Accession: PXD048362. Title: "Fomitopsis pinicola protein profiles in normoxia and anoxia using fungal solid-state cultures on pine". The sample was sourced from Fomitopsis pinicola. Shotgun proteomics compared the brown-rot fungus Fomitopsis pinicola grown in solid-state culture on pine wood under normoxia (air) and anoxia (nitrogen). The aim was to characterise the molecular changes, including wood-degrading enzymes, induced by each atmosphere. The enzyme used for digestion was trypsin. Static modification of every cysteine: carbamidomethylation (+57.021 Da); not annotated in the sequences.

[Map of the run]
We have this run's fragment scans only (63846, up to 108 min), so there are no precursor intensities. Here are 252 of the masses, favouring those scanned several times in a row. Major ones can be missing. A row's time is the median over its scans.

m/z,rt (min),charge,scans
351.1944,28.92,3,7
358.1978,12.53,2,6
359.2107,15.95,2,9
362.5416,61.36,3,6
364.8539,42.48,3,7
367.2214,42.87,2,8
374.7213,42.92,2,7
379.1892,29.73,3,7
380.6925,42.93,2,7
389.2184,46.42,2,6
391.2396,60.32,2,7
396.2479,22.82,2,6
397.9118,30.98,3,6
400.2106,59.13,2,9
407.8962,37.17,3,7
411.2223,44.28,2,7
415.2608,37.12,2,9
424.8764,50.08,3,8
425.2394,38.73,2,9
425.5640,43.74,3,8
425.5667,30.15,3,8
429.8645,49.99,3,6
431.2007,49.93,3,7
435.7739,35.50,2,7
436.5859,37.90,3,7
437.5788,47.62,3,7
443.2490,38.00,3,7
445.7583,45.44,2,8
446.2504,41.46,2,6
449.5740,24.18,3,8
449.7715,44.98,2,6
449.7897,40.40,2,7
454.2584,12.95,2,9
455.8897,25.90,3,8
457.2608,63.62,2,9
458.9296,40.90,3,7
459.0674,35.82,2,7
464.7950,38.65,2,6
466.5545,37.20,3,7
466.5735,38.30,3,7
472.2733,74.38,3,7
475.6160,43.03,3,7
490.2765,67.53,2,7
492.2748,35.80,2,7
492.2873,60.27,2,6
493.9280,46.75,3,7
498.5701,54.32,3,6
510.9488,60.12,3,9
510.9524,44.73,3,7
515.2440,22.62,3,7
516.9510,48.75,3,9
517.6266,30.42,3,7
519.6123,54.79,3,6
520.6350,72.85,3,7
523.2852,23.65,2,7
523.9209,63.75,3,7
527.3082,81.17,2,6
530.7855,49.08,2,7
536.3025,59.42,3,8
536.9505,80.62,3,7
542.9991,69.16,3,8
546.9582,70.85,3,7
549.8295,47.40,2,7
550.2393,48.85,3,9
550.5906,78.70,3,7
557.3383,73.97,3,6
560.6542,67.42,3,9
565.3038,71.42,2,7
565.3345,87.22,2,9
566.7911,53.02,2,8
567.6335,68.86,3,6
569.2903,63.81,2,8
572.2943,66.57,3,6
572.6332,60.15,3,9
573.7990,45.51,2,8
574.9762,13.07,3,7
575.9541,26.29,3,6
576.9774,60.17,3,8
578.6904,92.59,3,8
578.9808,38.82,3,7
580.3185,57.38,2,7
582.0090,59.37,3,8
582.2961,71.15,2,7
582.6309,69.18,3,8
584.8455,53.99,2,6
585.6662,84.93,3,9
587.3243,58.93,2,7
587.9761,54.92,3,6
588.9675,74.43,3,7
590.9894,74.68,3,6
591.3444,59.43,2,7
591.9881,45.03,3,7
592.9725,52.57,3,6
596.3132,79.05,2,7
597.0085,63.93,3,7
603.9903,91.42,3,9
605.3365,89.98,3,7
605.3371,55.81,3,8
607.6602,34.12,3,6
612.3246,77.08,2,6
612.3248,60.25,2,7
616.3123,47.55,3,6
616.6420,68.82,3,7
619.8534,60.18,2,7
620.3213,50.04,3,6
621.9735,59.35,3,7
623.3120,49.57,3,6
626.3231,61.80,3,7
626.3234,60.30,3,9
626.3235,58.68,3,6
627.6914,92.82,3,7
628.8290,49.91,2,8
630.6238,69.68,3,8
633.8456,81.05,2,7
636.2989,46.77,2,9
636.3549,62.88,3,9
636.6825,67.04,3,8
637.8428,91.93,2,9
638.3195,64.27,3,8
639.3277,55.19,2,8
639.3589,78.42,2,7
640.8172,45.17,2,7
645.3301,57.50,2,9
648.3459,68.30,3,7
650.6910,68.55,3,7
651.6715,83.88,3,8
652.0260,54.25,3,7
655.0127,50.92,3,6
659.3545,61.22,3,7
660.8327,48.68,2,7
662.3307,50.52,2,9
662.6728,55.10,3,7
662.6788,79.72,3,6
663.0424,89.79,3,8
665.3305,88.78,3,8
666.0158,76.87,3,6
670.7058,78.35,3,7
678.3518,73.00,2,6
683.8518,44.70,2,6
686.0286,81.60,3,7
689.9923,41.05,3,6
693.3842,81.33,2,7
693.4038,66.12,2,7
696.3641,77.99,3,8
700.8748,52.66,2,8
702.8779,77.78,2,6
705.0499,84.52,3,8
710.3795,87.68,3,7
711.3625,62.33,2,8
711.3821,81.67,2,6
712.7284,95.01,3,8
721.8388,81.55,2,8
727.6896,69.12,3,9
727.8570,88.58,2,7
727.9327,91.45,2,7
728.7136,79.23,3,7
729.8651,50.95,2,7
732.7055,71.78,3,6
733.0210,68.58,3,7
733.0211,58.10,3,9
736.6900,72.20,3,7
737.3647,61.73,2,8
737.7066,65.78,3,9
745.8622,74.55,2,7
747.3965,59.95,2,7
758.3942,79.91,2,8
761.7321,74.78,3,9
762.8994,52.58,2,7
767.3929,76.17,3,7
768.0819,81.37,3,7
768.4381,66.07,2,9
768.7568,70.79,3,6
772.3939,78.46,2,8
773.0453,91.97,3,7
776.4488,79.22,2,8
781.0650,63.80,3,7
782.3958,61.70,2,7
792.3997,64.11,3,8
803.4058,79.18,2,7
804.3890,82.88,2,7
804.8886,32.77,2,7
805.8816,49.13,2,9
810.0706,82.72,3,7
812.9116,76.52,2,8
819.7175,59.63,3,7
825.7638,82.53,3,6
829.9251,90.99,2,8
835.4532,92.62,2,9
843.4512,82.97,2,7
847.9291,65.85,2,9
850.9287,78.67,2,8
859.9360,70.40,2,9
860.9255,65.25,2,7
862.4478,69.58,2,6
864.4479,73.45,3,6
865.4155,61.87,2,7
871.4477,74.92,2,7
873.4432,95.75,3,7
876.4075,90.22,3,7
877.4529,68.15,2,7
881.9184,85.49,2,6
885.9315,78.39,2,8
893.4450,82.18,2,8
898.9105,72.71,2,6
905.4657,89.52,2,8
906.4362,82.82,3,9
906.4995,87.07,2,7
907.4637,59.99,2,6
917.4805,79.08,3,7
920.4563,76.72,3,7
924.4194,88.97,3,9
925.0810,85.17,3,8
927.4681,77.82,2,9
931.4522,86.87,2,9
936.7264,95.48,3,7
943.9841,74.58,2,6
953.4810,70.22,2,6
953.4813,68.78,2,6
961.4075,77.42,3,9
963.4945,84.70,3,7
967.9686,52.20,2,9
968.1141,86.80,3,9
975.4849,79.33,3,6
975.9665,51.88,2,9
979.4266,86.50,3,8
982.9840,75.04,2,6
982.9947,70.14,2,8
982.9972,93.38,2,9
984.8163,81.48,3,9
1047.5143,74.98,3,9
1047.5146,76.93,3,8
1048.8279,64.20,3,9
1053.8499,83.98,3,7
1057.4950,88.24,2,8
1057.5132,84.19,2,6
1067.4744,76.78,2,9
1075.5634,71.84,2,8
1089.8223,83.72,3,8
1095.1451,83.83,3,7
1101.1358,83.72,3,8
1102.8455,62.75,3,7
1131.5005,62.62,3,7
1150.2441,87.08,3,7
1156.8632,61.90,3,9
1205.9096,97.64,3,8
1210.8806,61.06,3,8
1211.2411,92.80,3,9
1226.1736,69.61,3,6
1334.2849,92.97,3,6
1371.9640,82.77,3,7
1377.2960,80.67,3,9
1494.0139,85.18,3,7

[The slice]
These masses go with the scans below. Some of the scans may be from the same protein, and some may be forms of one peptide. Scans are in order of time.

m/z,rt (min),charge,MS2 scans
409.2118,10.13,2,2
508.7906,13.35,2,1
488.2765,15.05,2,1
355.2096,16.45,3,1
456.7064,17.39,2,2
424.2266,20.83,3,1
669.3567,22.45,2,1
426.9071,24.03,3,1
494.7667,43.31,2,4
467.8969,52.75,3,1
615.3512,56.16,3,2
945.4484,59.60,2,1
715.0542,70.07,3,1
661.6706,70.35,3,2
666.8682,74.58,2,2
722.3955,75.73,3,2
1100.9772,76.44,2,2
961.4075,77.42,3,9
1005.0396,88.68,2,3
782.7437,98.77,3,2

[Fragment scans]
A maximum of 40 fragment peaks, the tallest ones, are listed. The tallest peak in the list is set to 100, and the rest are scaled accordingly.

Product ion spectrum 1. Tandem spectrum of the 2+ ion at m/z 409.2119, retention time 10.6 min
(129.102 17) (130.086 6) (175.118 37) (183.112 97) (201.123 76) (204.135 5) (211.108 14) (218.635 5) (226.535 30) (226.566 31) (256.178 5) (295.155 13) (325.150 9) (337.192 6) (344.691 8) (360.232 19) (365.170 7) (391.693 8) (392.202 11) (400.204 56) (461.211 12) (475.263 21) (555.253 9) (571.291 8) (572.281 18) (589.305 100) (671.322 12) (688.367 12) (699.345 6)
Fragment annotation:
y2	204.135
y3	360.232
y4	475.263
y5	589.305
y5²⁺	295.155
y6	688.367
y6²⁺	344.691
b6	671.322
y1-H2O	129.102
y1-NH3	130.086
y5-H2O	571.291
y5-NH3	572.281
b2-H2O	211.108
b3-H2O	325.150
a2	201.123
precursor-H2O²⁺	400.204
Best candidate: EVNDRGK
Assignment confidence: 99%
Lower-ranked matches: none
Protein: Intradiol ring-cleavage dioxygenases domain-containing protein (FOMPIDRAFT_1123737, S8FNJ1, Fomitopsis schrenkii)

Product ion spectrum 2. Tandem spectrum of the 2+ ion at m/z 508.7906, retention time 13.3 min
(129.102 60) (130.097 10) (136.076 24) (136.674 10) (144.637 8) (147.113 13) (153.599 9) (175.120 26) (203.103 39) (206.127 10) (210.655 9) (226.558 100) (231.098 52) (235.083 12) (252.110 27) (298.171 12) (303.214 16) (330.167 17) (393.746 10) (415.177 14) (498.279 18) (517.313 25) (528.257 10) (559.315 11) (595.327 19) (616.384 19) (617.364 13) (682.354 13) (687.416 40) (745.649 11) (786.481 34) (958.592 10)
Fragment annotation:
y1	147.113
y2	303.214
y4	517.313
y5	616.384
y6	687.416
y7	786.481
y7²⁺	393.746
b2	231.098
b3	330.167
y1-H2O	129.102
a2	203.103
Best candidate: TEVAVVDRK
Assignment confidence: 99%
Lower-ranked matches: none
Protein: Arp2/3 complex 34 kDa subunit (FOMPIDRAFT_162548, S8DLP8, Fomitopsis schrenkii)

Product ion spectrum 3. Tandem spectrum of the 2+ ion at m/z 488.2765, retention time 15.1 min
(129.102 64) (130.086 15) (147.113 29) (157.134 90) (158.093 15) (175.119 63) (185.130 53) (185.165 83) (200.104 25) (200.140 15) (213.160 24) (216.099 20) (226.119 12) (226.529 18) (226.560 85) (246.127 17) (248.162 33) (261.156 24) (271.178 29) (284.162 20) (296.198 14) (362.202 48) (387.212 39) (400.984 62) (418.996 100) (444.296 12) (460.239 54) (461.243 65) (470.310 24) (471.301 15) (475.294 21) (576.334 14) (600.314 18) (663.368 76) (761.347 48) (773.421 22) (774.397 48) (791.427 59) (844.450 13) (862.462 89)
Fragment annotation:
y1	147.113
y2	261.156
y3	362.202
y4	475.294
y5	576.334
y6	663.368
y7	791.427
y8	862.462
b2	185.130
y1-H2O	129.102
y1-NH3	130.086
y7-H2O	773.421
y7-NH3	774.397
y7-H2O²⁺	387.212
y8-H2O	844.450
a2	157.134
internal AQ	200.104
internal QS	216.099
Best candidate: IAQSTLTNK
Assignment confidence: 99%
Lower-ranked matches: none
Protein: ATPase V1/A1 complex subunit E (FOMPIDRAFT_132605, S8FIK9, Fomitopsis schrenkii)

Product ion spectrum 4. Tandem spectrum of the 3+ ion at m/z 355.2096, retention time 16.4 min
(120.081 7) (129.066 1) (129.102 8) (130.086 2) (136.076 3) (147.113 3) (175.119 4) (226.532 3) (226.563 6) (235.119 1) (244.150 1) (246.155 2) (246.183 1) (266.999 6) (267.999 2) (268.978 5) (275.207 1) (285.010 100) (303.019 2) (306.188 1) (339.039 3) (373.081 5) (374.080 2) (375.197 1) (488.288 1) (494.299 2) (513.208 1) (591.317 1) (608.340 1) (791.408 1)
Fragment annotation:
y1	147.113
y2	275.207
y4²⁺	244.150
y8³⁺	306.188
y1-H2O	129.102
y1-NH3	130.086
imm. F	120.081
Best candidate: FKLSTPDKK
Assignment confidence: 65%
Lower-ranked matches: none
Protein: Arp2/3 complex 34 kDa subunit (FOMPIDRAFT_162548, S8DLP8, Fomitopsis schrenkii), if the peptide is right

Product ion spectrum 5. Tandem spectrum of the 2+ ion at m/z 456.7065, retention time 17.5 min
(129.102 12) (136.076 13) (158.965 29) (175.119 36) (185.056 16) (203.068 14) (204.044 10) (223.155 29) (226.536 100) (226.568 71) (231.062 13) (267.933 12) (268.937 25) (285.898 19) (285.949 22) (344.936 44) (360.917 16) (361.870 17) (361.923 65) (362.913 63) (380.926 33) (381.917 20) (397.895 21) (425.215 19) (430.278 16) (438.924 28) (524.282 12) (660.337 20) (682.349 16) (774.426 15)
Fragment annotation:
y1	175.119
y3	425.215
y4	524.282
y6	682.349
b2	231.062
a2	203.068
imm. Y	136.076
Best candidate: DDGTVSYR
Assignment confidence: 90%
Lower-ranked matches: none
Protein: Intradiol ring-cleavage dioxygenases domain-containing protein (FOMPIDRAFT_1123737, S8FNJ1, Fomitopsis schrenkii)

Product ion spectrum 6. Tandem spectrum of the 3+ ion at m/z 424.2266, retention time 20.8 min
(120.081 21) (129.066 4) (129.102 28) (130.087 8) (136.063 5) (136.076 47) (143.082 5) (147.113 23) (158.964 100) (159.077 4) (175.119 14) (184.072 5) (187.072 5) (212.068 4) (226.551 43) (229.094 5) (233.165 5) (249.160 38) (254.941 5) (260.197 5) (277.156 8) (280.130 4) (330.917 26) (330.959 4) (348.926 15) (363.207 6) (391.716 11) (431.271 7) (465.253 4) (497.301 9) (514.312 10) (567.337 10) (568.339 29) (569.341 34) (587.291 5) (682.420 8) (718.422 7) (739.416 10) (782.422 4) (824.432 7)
Fragment annotation:
y1	147.113
y4	514.312
y6²⁺	363.207
y7	782.422
y7²⁺	391.716
y8²⁺	465.253
b2	229.094
y1-H2O	129.102
y1-NH3	130.087
b2-NH3	212.068
imm. F	120.081
Best candidate: NNLFGPNPNRK
Assignment confidence: 99%
Lower-ranked matches: none
Protein: ATPase V1/A1 complex subunit E (FOMPIDRAFT_132605, S8FIK9, Fomitopsis schrenkii)

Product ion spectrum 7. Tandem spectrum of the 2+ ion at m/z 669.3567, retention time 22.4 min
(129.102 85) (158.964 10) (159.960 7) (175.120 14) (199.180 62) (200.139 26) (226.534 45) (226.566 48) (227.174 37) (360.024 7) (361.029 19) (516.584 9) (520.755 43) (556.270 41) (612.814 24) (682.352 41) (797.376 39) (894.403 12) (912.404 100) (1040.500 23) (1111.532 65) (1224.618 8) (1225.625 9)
Fragment annotation:
y1	175.120
y6	682.352
y7	797.376
y8	912.404
y9	1040.500
y9²⁺	520.755
y10	1111.532
y10²⁺	556.270
y11	1224.618
y11²⁺	612.814
b2	227.174
y8-H2O	894.403
a2	199.180
internal AK	200.139
y11 13C	1225.625
Best candidate: ILAKDDGTVSYR
Assignment confidence: 99%
Lower-ranked matches: none
Protein: Intradiol ring-cleavage dioxygenases domain-containing protein (FOMPIDRAFT_1123737, S8FNJ1, Fomitopsis schrenkii)

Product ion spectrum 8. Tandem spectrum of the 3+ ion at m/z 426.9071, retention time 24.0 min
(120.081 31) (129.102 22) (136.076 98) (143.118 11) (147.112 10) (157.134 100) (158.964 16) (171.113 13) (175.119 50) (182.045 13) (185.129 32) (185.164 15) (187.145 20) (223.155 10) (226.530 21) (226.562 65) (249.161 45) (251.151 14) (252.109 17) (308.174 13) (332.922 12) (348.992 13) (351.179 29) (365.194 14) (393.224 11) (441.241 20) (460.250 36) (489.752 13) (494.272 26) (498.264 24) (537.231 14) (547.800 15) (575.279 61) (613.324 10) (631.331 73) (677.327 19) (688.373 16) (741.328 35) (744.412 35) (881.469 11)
Fragment annotation:
y1	175.119
y3	393.224
y4	494.272
y5	631.331
y6	744.412
y7	881.469
y7²⁺	441.241
y8²⁺	498.264
y9²⁺	547.800
b2	185.129
y5-H2O	613.324
y8-NH3²⁺	489.752
a2	157.134
internal HL-CO	223.155
internal HL	251.151
internal NH	252.109
internal VNH	351.179
internal NHL	365.194
imm. F	120.081
Best candidate: ALVNHLHTFAR
Assignment confidence: 99%
Lower-ranked matches: none
Protein: Intradiol ring-cleavage dioxygenases domain-containing protein (FOMPIDRAFT_1123737, S8FNJ1, Fomitopsis schrenkii)

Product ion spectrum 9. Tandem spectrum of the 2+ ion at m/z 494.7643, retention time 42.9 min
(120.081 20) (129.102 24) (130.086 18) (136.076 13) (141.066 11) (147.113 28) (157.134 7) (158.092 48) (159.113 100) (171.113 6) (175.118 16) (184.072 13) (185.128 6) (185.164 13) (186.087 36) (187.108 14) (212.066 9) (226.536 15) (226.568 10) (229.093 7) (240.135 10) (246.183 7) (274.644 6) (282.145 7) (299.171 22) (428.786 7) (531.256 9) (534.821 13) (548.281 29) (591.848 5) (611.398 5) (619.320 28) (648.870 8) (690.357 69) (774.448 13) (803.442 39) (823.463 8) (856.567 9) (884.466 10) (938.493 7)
Fragment annotation:
y1	175.118
y4	548.281
y4²⁺	274.644
y5	619.320
y6	690.357
y7	803.442
b2	186.087
b3	299.171
y4-NH3	531.256
b3-NH3	282.145
a2	158.092
internal AL-CO	157.134
internal AL	185.128
internal AAP	240.135
imm. F	120.081
Best candidate: NALAAPFER
Assignment confidence: 99%
Lower-ranked matches: none
Protein: Arp2/3 complex 34 kDa subunit (FOMPIDRAFT_162548, S8DLP8, Fomitopsis schrenkii)

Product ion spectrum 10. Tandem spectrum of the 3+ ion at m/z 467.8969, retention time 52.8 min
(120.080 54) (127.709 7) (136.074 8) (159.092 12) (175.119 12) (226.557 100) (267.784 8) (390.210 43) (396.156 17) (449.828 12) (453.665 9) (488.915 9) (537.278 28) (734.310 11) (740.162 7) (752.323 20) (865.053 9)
Fragment annotation:
y1	175.119
y4	390.210
y5	537.278
b3	396.156
b6	752.323
b6-H2O	734.310
imm. F	120.080
Best candidate: EEHLQDLFGSAR
Assignment confidence: 90%
Lower-ranked matches: none
Protein: ATPase V1/A1 complex subunit E (FOMPIDRAFT_132605, S8FIK9, Fomitopsis schrenkii)

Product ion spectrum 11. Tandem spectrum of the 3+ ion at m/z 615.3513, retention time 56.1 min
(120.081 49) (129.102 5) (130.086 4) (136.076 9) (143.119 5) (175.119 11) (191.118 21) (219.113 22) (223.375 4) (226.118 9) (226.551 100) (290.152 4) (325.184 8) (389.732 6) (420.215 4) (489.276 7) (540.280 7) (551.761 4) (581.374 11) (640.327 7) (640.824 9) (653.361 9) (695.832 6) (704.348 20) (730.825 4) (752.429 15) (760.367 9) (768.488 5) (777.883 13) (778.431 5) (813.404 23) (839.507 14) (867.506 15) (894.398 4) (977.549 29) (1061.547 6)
Fragment annotation:
y1	175.119
y4	540.280
y5	653.361
y6	752.429
y8	977.549
y8²⁺	489.276
b5	581.374
b8	867.506
b7-H2O²⁺	389.732
a8	839.507
imm. Y	136.076
Best candidate: RLPTIQSAPQVLYTTR
Assignment confidence: 90%
Lower-ranked matches: none
Protein: Arp2/3 complex 34 kDa subunit (FOMPIDRAFT_162548, S8DLP8, Fomitopsis schrenkii)

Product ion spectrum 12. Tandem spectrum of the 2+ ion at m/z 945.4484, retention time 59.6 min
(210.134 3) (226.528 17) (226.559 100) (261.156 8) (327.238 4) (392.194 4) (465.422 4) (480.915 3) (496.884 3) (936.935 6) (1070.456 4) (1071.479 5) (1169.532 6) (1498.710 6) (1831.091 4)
Fragment annotation:
y2	261.156
y3	392.194
b9	1070.456
b10	1169.532
b13	1498.710
precursor-NH3²⁺	936.935
Best candidate: (ac)-TSRPLNDDEVLSEMNK
Assignment confidence: 90%
Lower-ranked matches: none
Protein: ATPase V1/A1 complex subunit E (FOMPIDRAFT_132605, S8FIK9, Fomitopsis schrenkii)

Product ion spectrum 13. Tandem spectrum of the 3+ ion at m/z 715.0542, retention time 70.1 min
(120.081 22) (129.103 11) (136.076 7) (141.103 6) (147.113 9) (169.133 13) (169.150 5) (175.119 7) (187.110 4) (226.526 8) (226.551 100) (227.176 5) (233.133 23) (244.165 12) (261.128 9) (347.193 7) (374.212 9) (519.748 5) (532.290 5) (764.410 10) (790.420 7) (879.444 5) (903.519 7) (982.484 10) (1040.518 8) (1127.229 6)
Fragment annotation:
y1	147.113
y3	347.193
y7	790.420
y8	903.519
y13²⁺	764.410
b2	261.128
b3	374.212
y1-H2O	129.103
a2	233.133
imm. Y	136.076
Best candidate: M(ox)ILLEPHNYIIQTTLAEK
Assignment confidence: 90%
Lower-ranked matches: none
Protein: Arp2/3 complex 34 kDa subunit (FOMPIDRAFT_162548, S8DLP8, Fomitopsis schrenkii)

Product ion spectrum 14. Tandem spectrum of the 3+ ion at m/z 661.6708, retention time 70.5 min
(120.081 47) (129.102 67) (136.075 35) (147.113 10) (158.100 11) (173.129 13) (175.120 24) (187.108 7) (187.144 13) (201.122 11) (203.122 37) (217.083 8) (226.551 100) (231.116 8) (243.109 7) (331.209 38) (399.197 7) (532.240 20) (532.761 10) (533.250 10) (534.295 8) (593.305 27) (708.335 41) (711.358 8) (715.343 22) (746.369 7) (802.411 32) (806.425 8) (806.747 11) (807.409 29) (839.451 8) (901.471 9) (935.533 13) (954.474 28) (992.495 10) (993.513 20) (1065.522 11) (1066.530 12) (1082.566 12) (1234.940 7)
Fragment annotation:
y1	175.120
y3	331.209
y5	593.305
y6	708.335
y7	807.409
y8	954.474
b8	802.411
b9	901.471
y9-H2O²⁺	532.761
y9-NH3²⁺	533.250
internal PGYVD	532.240
imm. F	120.081
imm. Y	136.075
Best candidate: AAKPGYVDVQFVDFDGVR
Assignment confidence: 90%
Lower-ranked matches: none
Protein: Arp2/3 complex 34 kDa subunit (FOMPIDRAFT_162548, S8DLP8, Fomitopsis schrenkii)

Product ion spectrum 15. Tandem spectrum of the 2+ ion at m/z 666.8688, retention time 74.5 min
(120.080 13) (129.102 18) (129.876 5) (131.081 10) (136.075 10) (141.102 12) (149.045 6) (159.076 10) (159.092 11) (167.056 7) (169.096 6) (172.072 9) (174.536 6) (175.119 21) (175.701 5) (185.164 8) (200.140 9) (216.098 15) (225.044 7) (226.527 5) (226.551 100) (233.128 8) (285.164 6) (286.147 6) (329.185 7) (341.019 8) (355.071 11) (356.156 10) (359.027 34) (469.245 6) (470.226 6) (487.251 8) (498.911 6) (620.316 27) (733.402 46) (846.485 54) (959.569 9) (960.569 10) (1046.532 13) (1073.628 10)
Fragment annotation:
y1	175.119
y5	620.316
y6	733.402
y7	846.485
y8	959.569
b2	159.076
b5	487.251
b4-H2O	356.156
b5-H2O	469.245
b5-NH3	470.226
a2	131.081
y8 13C	960.569
Best candidate: SATNILLSMNIR
Assignment confidence: 99%
Lower-ranked matches: none
Protein: Arp2/3 complex 34 kDa subunit (FOMPIDRAFT_162548, S8DLP8, Fomitopsis schrenkii)

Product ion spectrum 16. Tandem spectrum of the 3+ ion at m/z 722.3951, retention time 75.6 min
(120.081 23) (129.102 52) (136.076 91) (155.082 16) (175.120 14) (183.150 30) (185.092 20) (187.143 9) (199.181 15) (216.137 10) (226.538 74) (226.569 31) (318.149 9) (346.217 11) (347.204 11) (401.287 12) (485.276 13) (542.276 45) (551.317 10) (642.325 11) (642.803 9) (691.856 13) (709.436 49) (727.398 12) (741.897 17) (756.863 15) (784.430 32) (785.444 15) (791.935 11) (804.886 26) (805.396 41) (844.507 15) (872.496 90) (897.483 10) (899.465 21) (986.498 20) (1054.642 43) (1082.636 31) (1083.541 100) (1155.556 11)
Fragment annotation:
y1	175.120
y3	401.287
y7	727.398
y8	784.430
y9	899.465
y10	986.498
y11	1083.541
y11²⁺	542.276
b7	709.436
b8	872.496
b9²⁺	485.276
b10	1082.636
b7-H2O²⁺	346.217
a8	844.507
a10	1054.642
internal GP	155.082
internal PS	185.092
imm. Y	136.076
Best candidate: RGILPTAYPIPSDGPGGDLLR
Assignment confidence: 99%
Lower-ranked matches: none
Protein: Intradiol ring-cleavage dioxygenases domain-containing protein (FOMPIDRAFT_1123737, S8FNJ1, Fomitopsis schrenkii)

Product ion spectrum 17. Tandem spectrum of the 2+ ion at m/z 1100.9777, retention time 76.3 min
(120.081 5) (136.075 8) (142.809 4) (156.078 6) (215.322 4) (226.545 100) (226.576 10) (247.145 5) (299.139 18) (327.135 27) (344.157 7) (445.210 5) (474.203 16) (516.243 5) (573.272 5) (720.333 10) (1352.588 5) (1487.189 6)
Fragment annotation:
y1	156.078
y3	344.157
y4	445.210
y5	516.243
y7	720.333
b2	327.135
b3	474.203
b4	573.272
a2	299.139
internal FV	247.145
imm. F	120.081
imm. Y	136.075
Best candidate: YYFVYNSDSNEVGFATTSH
Assignment confidence: 90%
Lower-ranked matches: none
Protein: Peptidase A1 domain-containing protein (FOMPIDRAFT_1041128, S8EBM9, Fomitopsis schrenkii)

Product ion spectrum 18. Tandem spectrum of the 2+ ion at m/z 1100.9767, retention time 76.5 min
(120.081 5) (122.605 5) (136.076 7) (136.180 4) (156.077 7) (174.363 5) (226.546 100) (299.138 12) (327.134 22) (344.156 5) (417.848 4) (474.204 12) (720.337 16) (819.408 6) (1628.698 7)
The same precursor as scan 17 and at about the same time. Shared peaks include that scan's b2, b3, y1, y3 and y7.
Fragment annotation:
y1	156.077
y3	344.156
y7	720.337
y8	819.408
y15	1628.698
b2	327.134
b3	474.204
a2	299.138
imm. F	120.081
imm. Y	136.076
Best candidate: YYFVYNSDSNEVGFATTSH
Assignment confidence: 90%
Lower-ranked matches: none
Protein: Peptidase A1 domain-containing protein (FOMPIDRAFT_1041128, S8EBM9, Fomitopsis schrenkii)

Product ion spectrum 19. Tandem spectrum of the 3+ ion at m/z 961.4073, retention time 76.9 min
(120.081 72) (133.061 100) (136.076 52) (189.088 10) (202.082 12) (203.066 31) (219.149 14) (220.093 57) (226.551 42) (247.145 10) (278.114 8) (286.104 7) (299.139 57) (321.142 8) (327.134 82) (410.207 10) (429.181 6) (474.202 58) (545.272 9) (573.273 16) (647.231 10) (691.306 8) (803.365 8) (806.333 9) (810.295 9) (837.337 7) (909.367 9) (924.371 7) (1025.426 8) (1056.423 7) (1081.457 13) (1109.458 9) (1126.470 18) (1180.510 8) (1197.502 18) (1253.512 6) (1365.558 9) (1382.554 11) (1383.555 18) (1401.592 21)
Compared with scan 17, this peptide measures about 681.26 Da heavier. Shared peaks include scan 17's b2, b3 and b4. Shifted by that mass: scan 17's y1 to 837.337 (y7 here), y3 to 1025.426 (y9 here), y4 to 1126.470 (y10 here), y5 to 1197.502 (y11 here), y7 to 1401.592 (y13 here).
Fragment annotation:
y1	133.061
y2	220.093
y3	321.142
y7	837.337
y8	924.371
y9	1025.426
y10	1126.470
y11	1197.502
y13	1401.592
b2	327.134
b3	474.202
b4	573.273
b10	1253.512
b11	1382.554
y2-H2O	202.082
y2-NH3	203.066
a2	299.139
a4	545.272
internal TS	189.088
internal FV-CO	219.149
internal FV	247.145
internal YN	278.114
internal YFV	410.207
imm. F	120.081
imm. Y	136.076
b11 13C	1383.555
Best candidate: YYFVYNSDSNEVGFATTSHTYDTSN
Assignment confidence: 99%
Lower-ranked matches: none
Protein: Peptidase A1 domain-containing protein (FOMPIDRAFT_1041128, S8EBM9, Fomitopsis schrenkii)

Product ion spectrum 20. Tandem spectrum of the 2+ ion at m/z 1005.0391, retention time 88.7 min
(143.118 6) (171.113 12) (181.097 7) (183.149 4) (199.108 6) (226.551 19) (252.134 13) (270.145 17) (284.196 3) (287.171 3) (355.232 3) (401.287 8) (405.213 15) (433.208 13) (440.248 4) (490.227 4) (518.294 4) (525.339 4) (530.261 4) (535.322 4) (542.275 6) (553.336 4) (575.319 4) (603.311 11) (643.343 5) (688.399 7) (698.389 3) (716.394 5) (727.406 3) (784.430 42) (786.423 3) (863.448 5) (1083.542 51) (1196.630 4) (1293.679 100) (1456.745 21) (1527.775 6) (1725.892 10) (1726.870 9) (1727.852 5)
Relative to scan 16, this peptide measures about 156.10 Da lighter. The peaks in common include that scan's y3, y7, y8, y11 and y11²⁺. Moved by the same mass: scan 16's b7 to 553.336 (b6 here), b8 to 716.394 (b7 here).
Fragment annotation:
y3	401.287
y7	727.406
y8	784.430
y11	1083.542
y11²⁺	542.275
y12	1196.630
y13	1293.679
y14	1456.745
y15	1527.775
y17	1725.892
y17²⁺	863.448
b2	171.113
b3	284.196
b6	553.336
b7	716.394
b6-H2O	535.322
b7-H2O	698.389
a2	143.118
a6	525.339
a7	688.399
internal PT-H2O	181.097
internal PT	199.108
internal PTA-H2O	252.134
internal PTA	270.145
internal PTAY	433.208
internal PTAYP	530.261
internal PTAYPI	643.343
Best candidate: GILPTAYPIPSDGPGGDLLR
Assignment confidence: 99%
Lower-ranked matches: none
Protein: Intradiol ring-cleavage dioxygenases domain-containing protein (FOMPIDRAFT_1123737, S8FNJ1, Fomitopsis schrenkii)

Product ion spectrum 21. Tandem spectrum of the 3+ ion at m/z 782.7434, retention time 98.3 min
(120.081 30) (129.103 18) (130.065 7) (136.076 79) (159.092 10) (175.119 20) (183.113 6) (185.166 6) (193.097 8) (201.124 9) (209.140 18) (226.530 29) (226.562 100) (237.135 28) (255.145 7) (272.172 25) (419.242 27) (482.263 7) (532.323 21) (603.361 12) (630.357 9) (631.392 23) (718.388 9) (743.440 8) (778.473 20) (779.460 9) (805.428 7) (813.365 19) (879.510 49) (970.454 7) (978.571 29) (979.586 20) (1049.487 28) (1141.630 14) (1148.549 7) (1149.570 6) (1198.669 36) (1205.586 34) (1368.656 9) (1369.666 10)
Fragment annotation:
y1	175.119
y2	272.172
y3	419.242
y4	532.323
y5	631.392
y6	778.473
y7	879.510
y8	978.571
y9	1141.630
y10	1198.669
b2	237.135
b6	603.361
b7	718.388
b8	805.428
b10	1049.487
b11	1148.549
b12	1205.586
b13	1368.656
y2-NH3	255.145
a2	209.140
internal VT-H2O	183.113
internal VT	201.124
internal PGLVD	482.263
imm. F	120.081
imm. Y	136.076
b13 13C	1369.666
Best candidate: HVPGLVDSEDVGYVTFVLFPR
Assignment confidence: 99%
Lower-ranked matches: none
Protein: Arp2/3 complex 34 kDa subunit (FOMPIDRAFT_162548, S8DLP8, Fomitopsis schrenkii)

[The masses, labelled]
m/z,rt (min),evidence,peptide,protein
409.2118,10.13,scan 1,EVNDRGK,Intradiol ring-cleavage dioxygenases domain-containing protein (S8FNJ1)
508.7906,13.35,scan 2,TEVAVVDRK,Arp2/3 complex 34 kDa subunit (S8DLP8)
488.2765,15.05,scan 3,IAQSTLTNK,ATPase V1/A1 complex subunit E (S8FIK9)
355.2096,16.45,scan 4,FKLSTPDKK (uncertain),"Arp2/3 complex 34 kDa subunit (S8DLP8), if the peptide is right"
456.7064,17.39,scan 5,DDGTVSYR,Intradiol ring-cleavage dioxygenases domain-containing protein (S8FNJ1)
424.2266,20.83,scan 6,NNLFGPNPNRK,ATPase V1/A1 complex subunit E (S8FIK9)
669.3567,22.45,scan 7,ILAKDDGTVSYR,Intradiol ring-cleavage dioxygenases domain-containing protein (S8FNJ1)
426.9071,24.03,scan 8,ALVNHLHTFAR,Intradiol ring-cleavage dioxygenases domain-containing protein (S8FNJ1)
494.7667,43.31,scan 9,NALAAPFER,Arp2/3 complex 34 kDa subunit (S8DLP8)
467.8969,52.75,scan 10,EEHLQDLFGSAR,ATPase V1/A1 complex subunit E (S8FIK9)
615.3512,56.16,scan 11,RLPTIQSAPQVLYTTR,Arp2/3 complex 34 kDa subunit (S8DLP8)
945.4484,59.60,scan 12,(ac)-TSRPLNDDEVLSEMNK,ATPase V1/A1 complex subunit E (S8FIK9)
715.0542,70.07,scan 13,M(ox)ILLEPHNYIIQTTLAEK,Arp2/3 complex 34 kDa subunit (S8DLP8)
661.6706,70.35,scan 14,AAKPGYVDVQFVDFDGVR,Arp2/3 complex 34 kDa subunit (S8DLP8)
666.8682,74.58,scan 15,SATNILLSMNIR,Arp2/3 complex 34 kDa subunit (S8DLP8)
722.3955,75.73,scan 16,RGILPTAYPIPSDGPGGDLLR,Intradiol ring-cleavage dioxygenases domain-containing protein (S8FNJ1)
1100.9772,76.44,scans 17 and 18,YYFVYNSDSNEVGFATTSH,Peptidase A1 domain-containing protein (S8EBM9)
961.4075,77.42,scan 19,YYFVYNSDSNEVGFATTSHTYDTSN,Peptidase A1 domain-containing protein (S8EBM9)
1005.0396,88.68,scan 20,GILPTAYPIPSDGPGGDLLR,Intradiol ring-cleavage dioxygenases domain-containing protein (S8FNJ1)
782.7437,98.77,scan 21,HVPGLVDSEDVGYVTFVLFPR,Arp2/3 complex 34 kDa subunit (S8DLP8)

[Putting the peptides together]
- Scans 1, 5, 7, 8, 16 and 20: 6 peptides of Intradiol ring-cleavage dioxygenases domain-containing protein (FOMPIDRAFT_1123737, S8FNJ1, Fomitopsis schrenkii). These scans cover residues 66-76 and 202-240 of its 345 residues.
- Scans 2, 9, 11, 13, 14, 15 and 21: 7 peptides of Arp2/3 complex 34 kDa subunit (FOMPIDRAFT_162548, S8DLP8, Fomitopsis schrenkii). These scans cover residues 1-36, 46-57, 118-126, 193-208, 216-236 and 289-297 of its 306 residues. Scan 4 may belong here too.
- Scans 3, 6, 10 and 12: 4 peptides of ATPase V1/A1 complex subunit E (FOMPIDRAFT_132605, S8FIK9, Fomitopsis schrenkii). These scans cover residues 2-17, 73-81, 91-102 and 214-224 of its 227 residues.
- Scans 17, 18 and 19: 2 peptides of Peptidase A1 domain-containing protein (FOMPIDRAFT_1041128, S8EBM9, Fomitopsis schrenkii). These scans cover residues 387-411 of its 411 residues.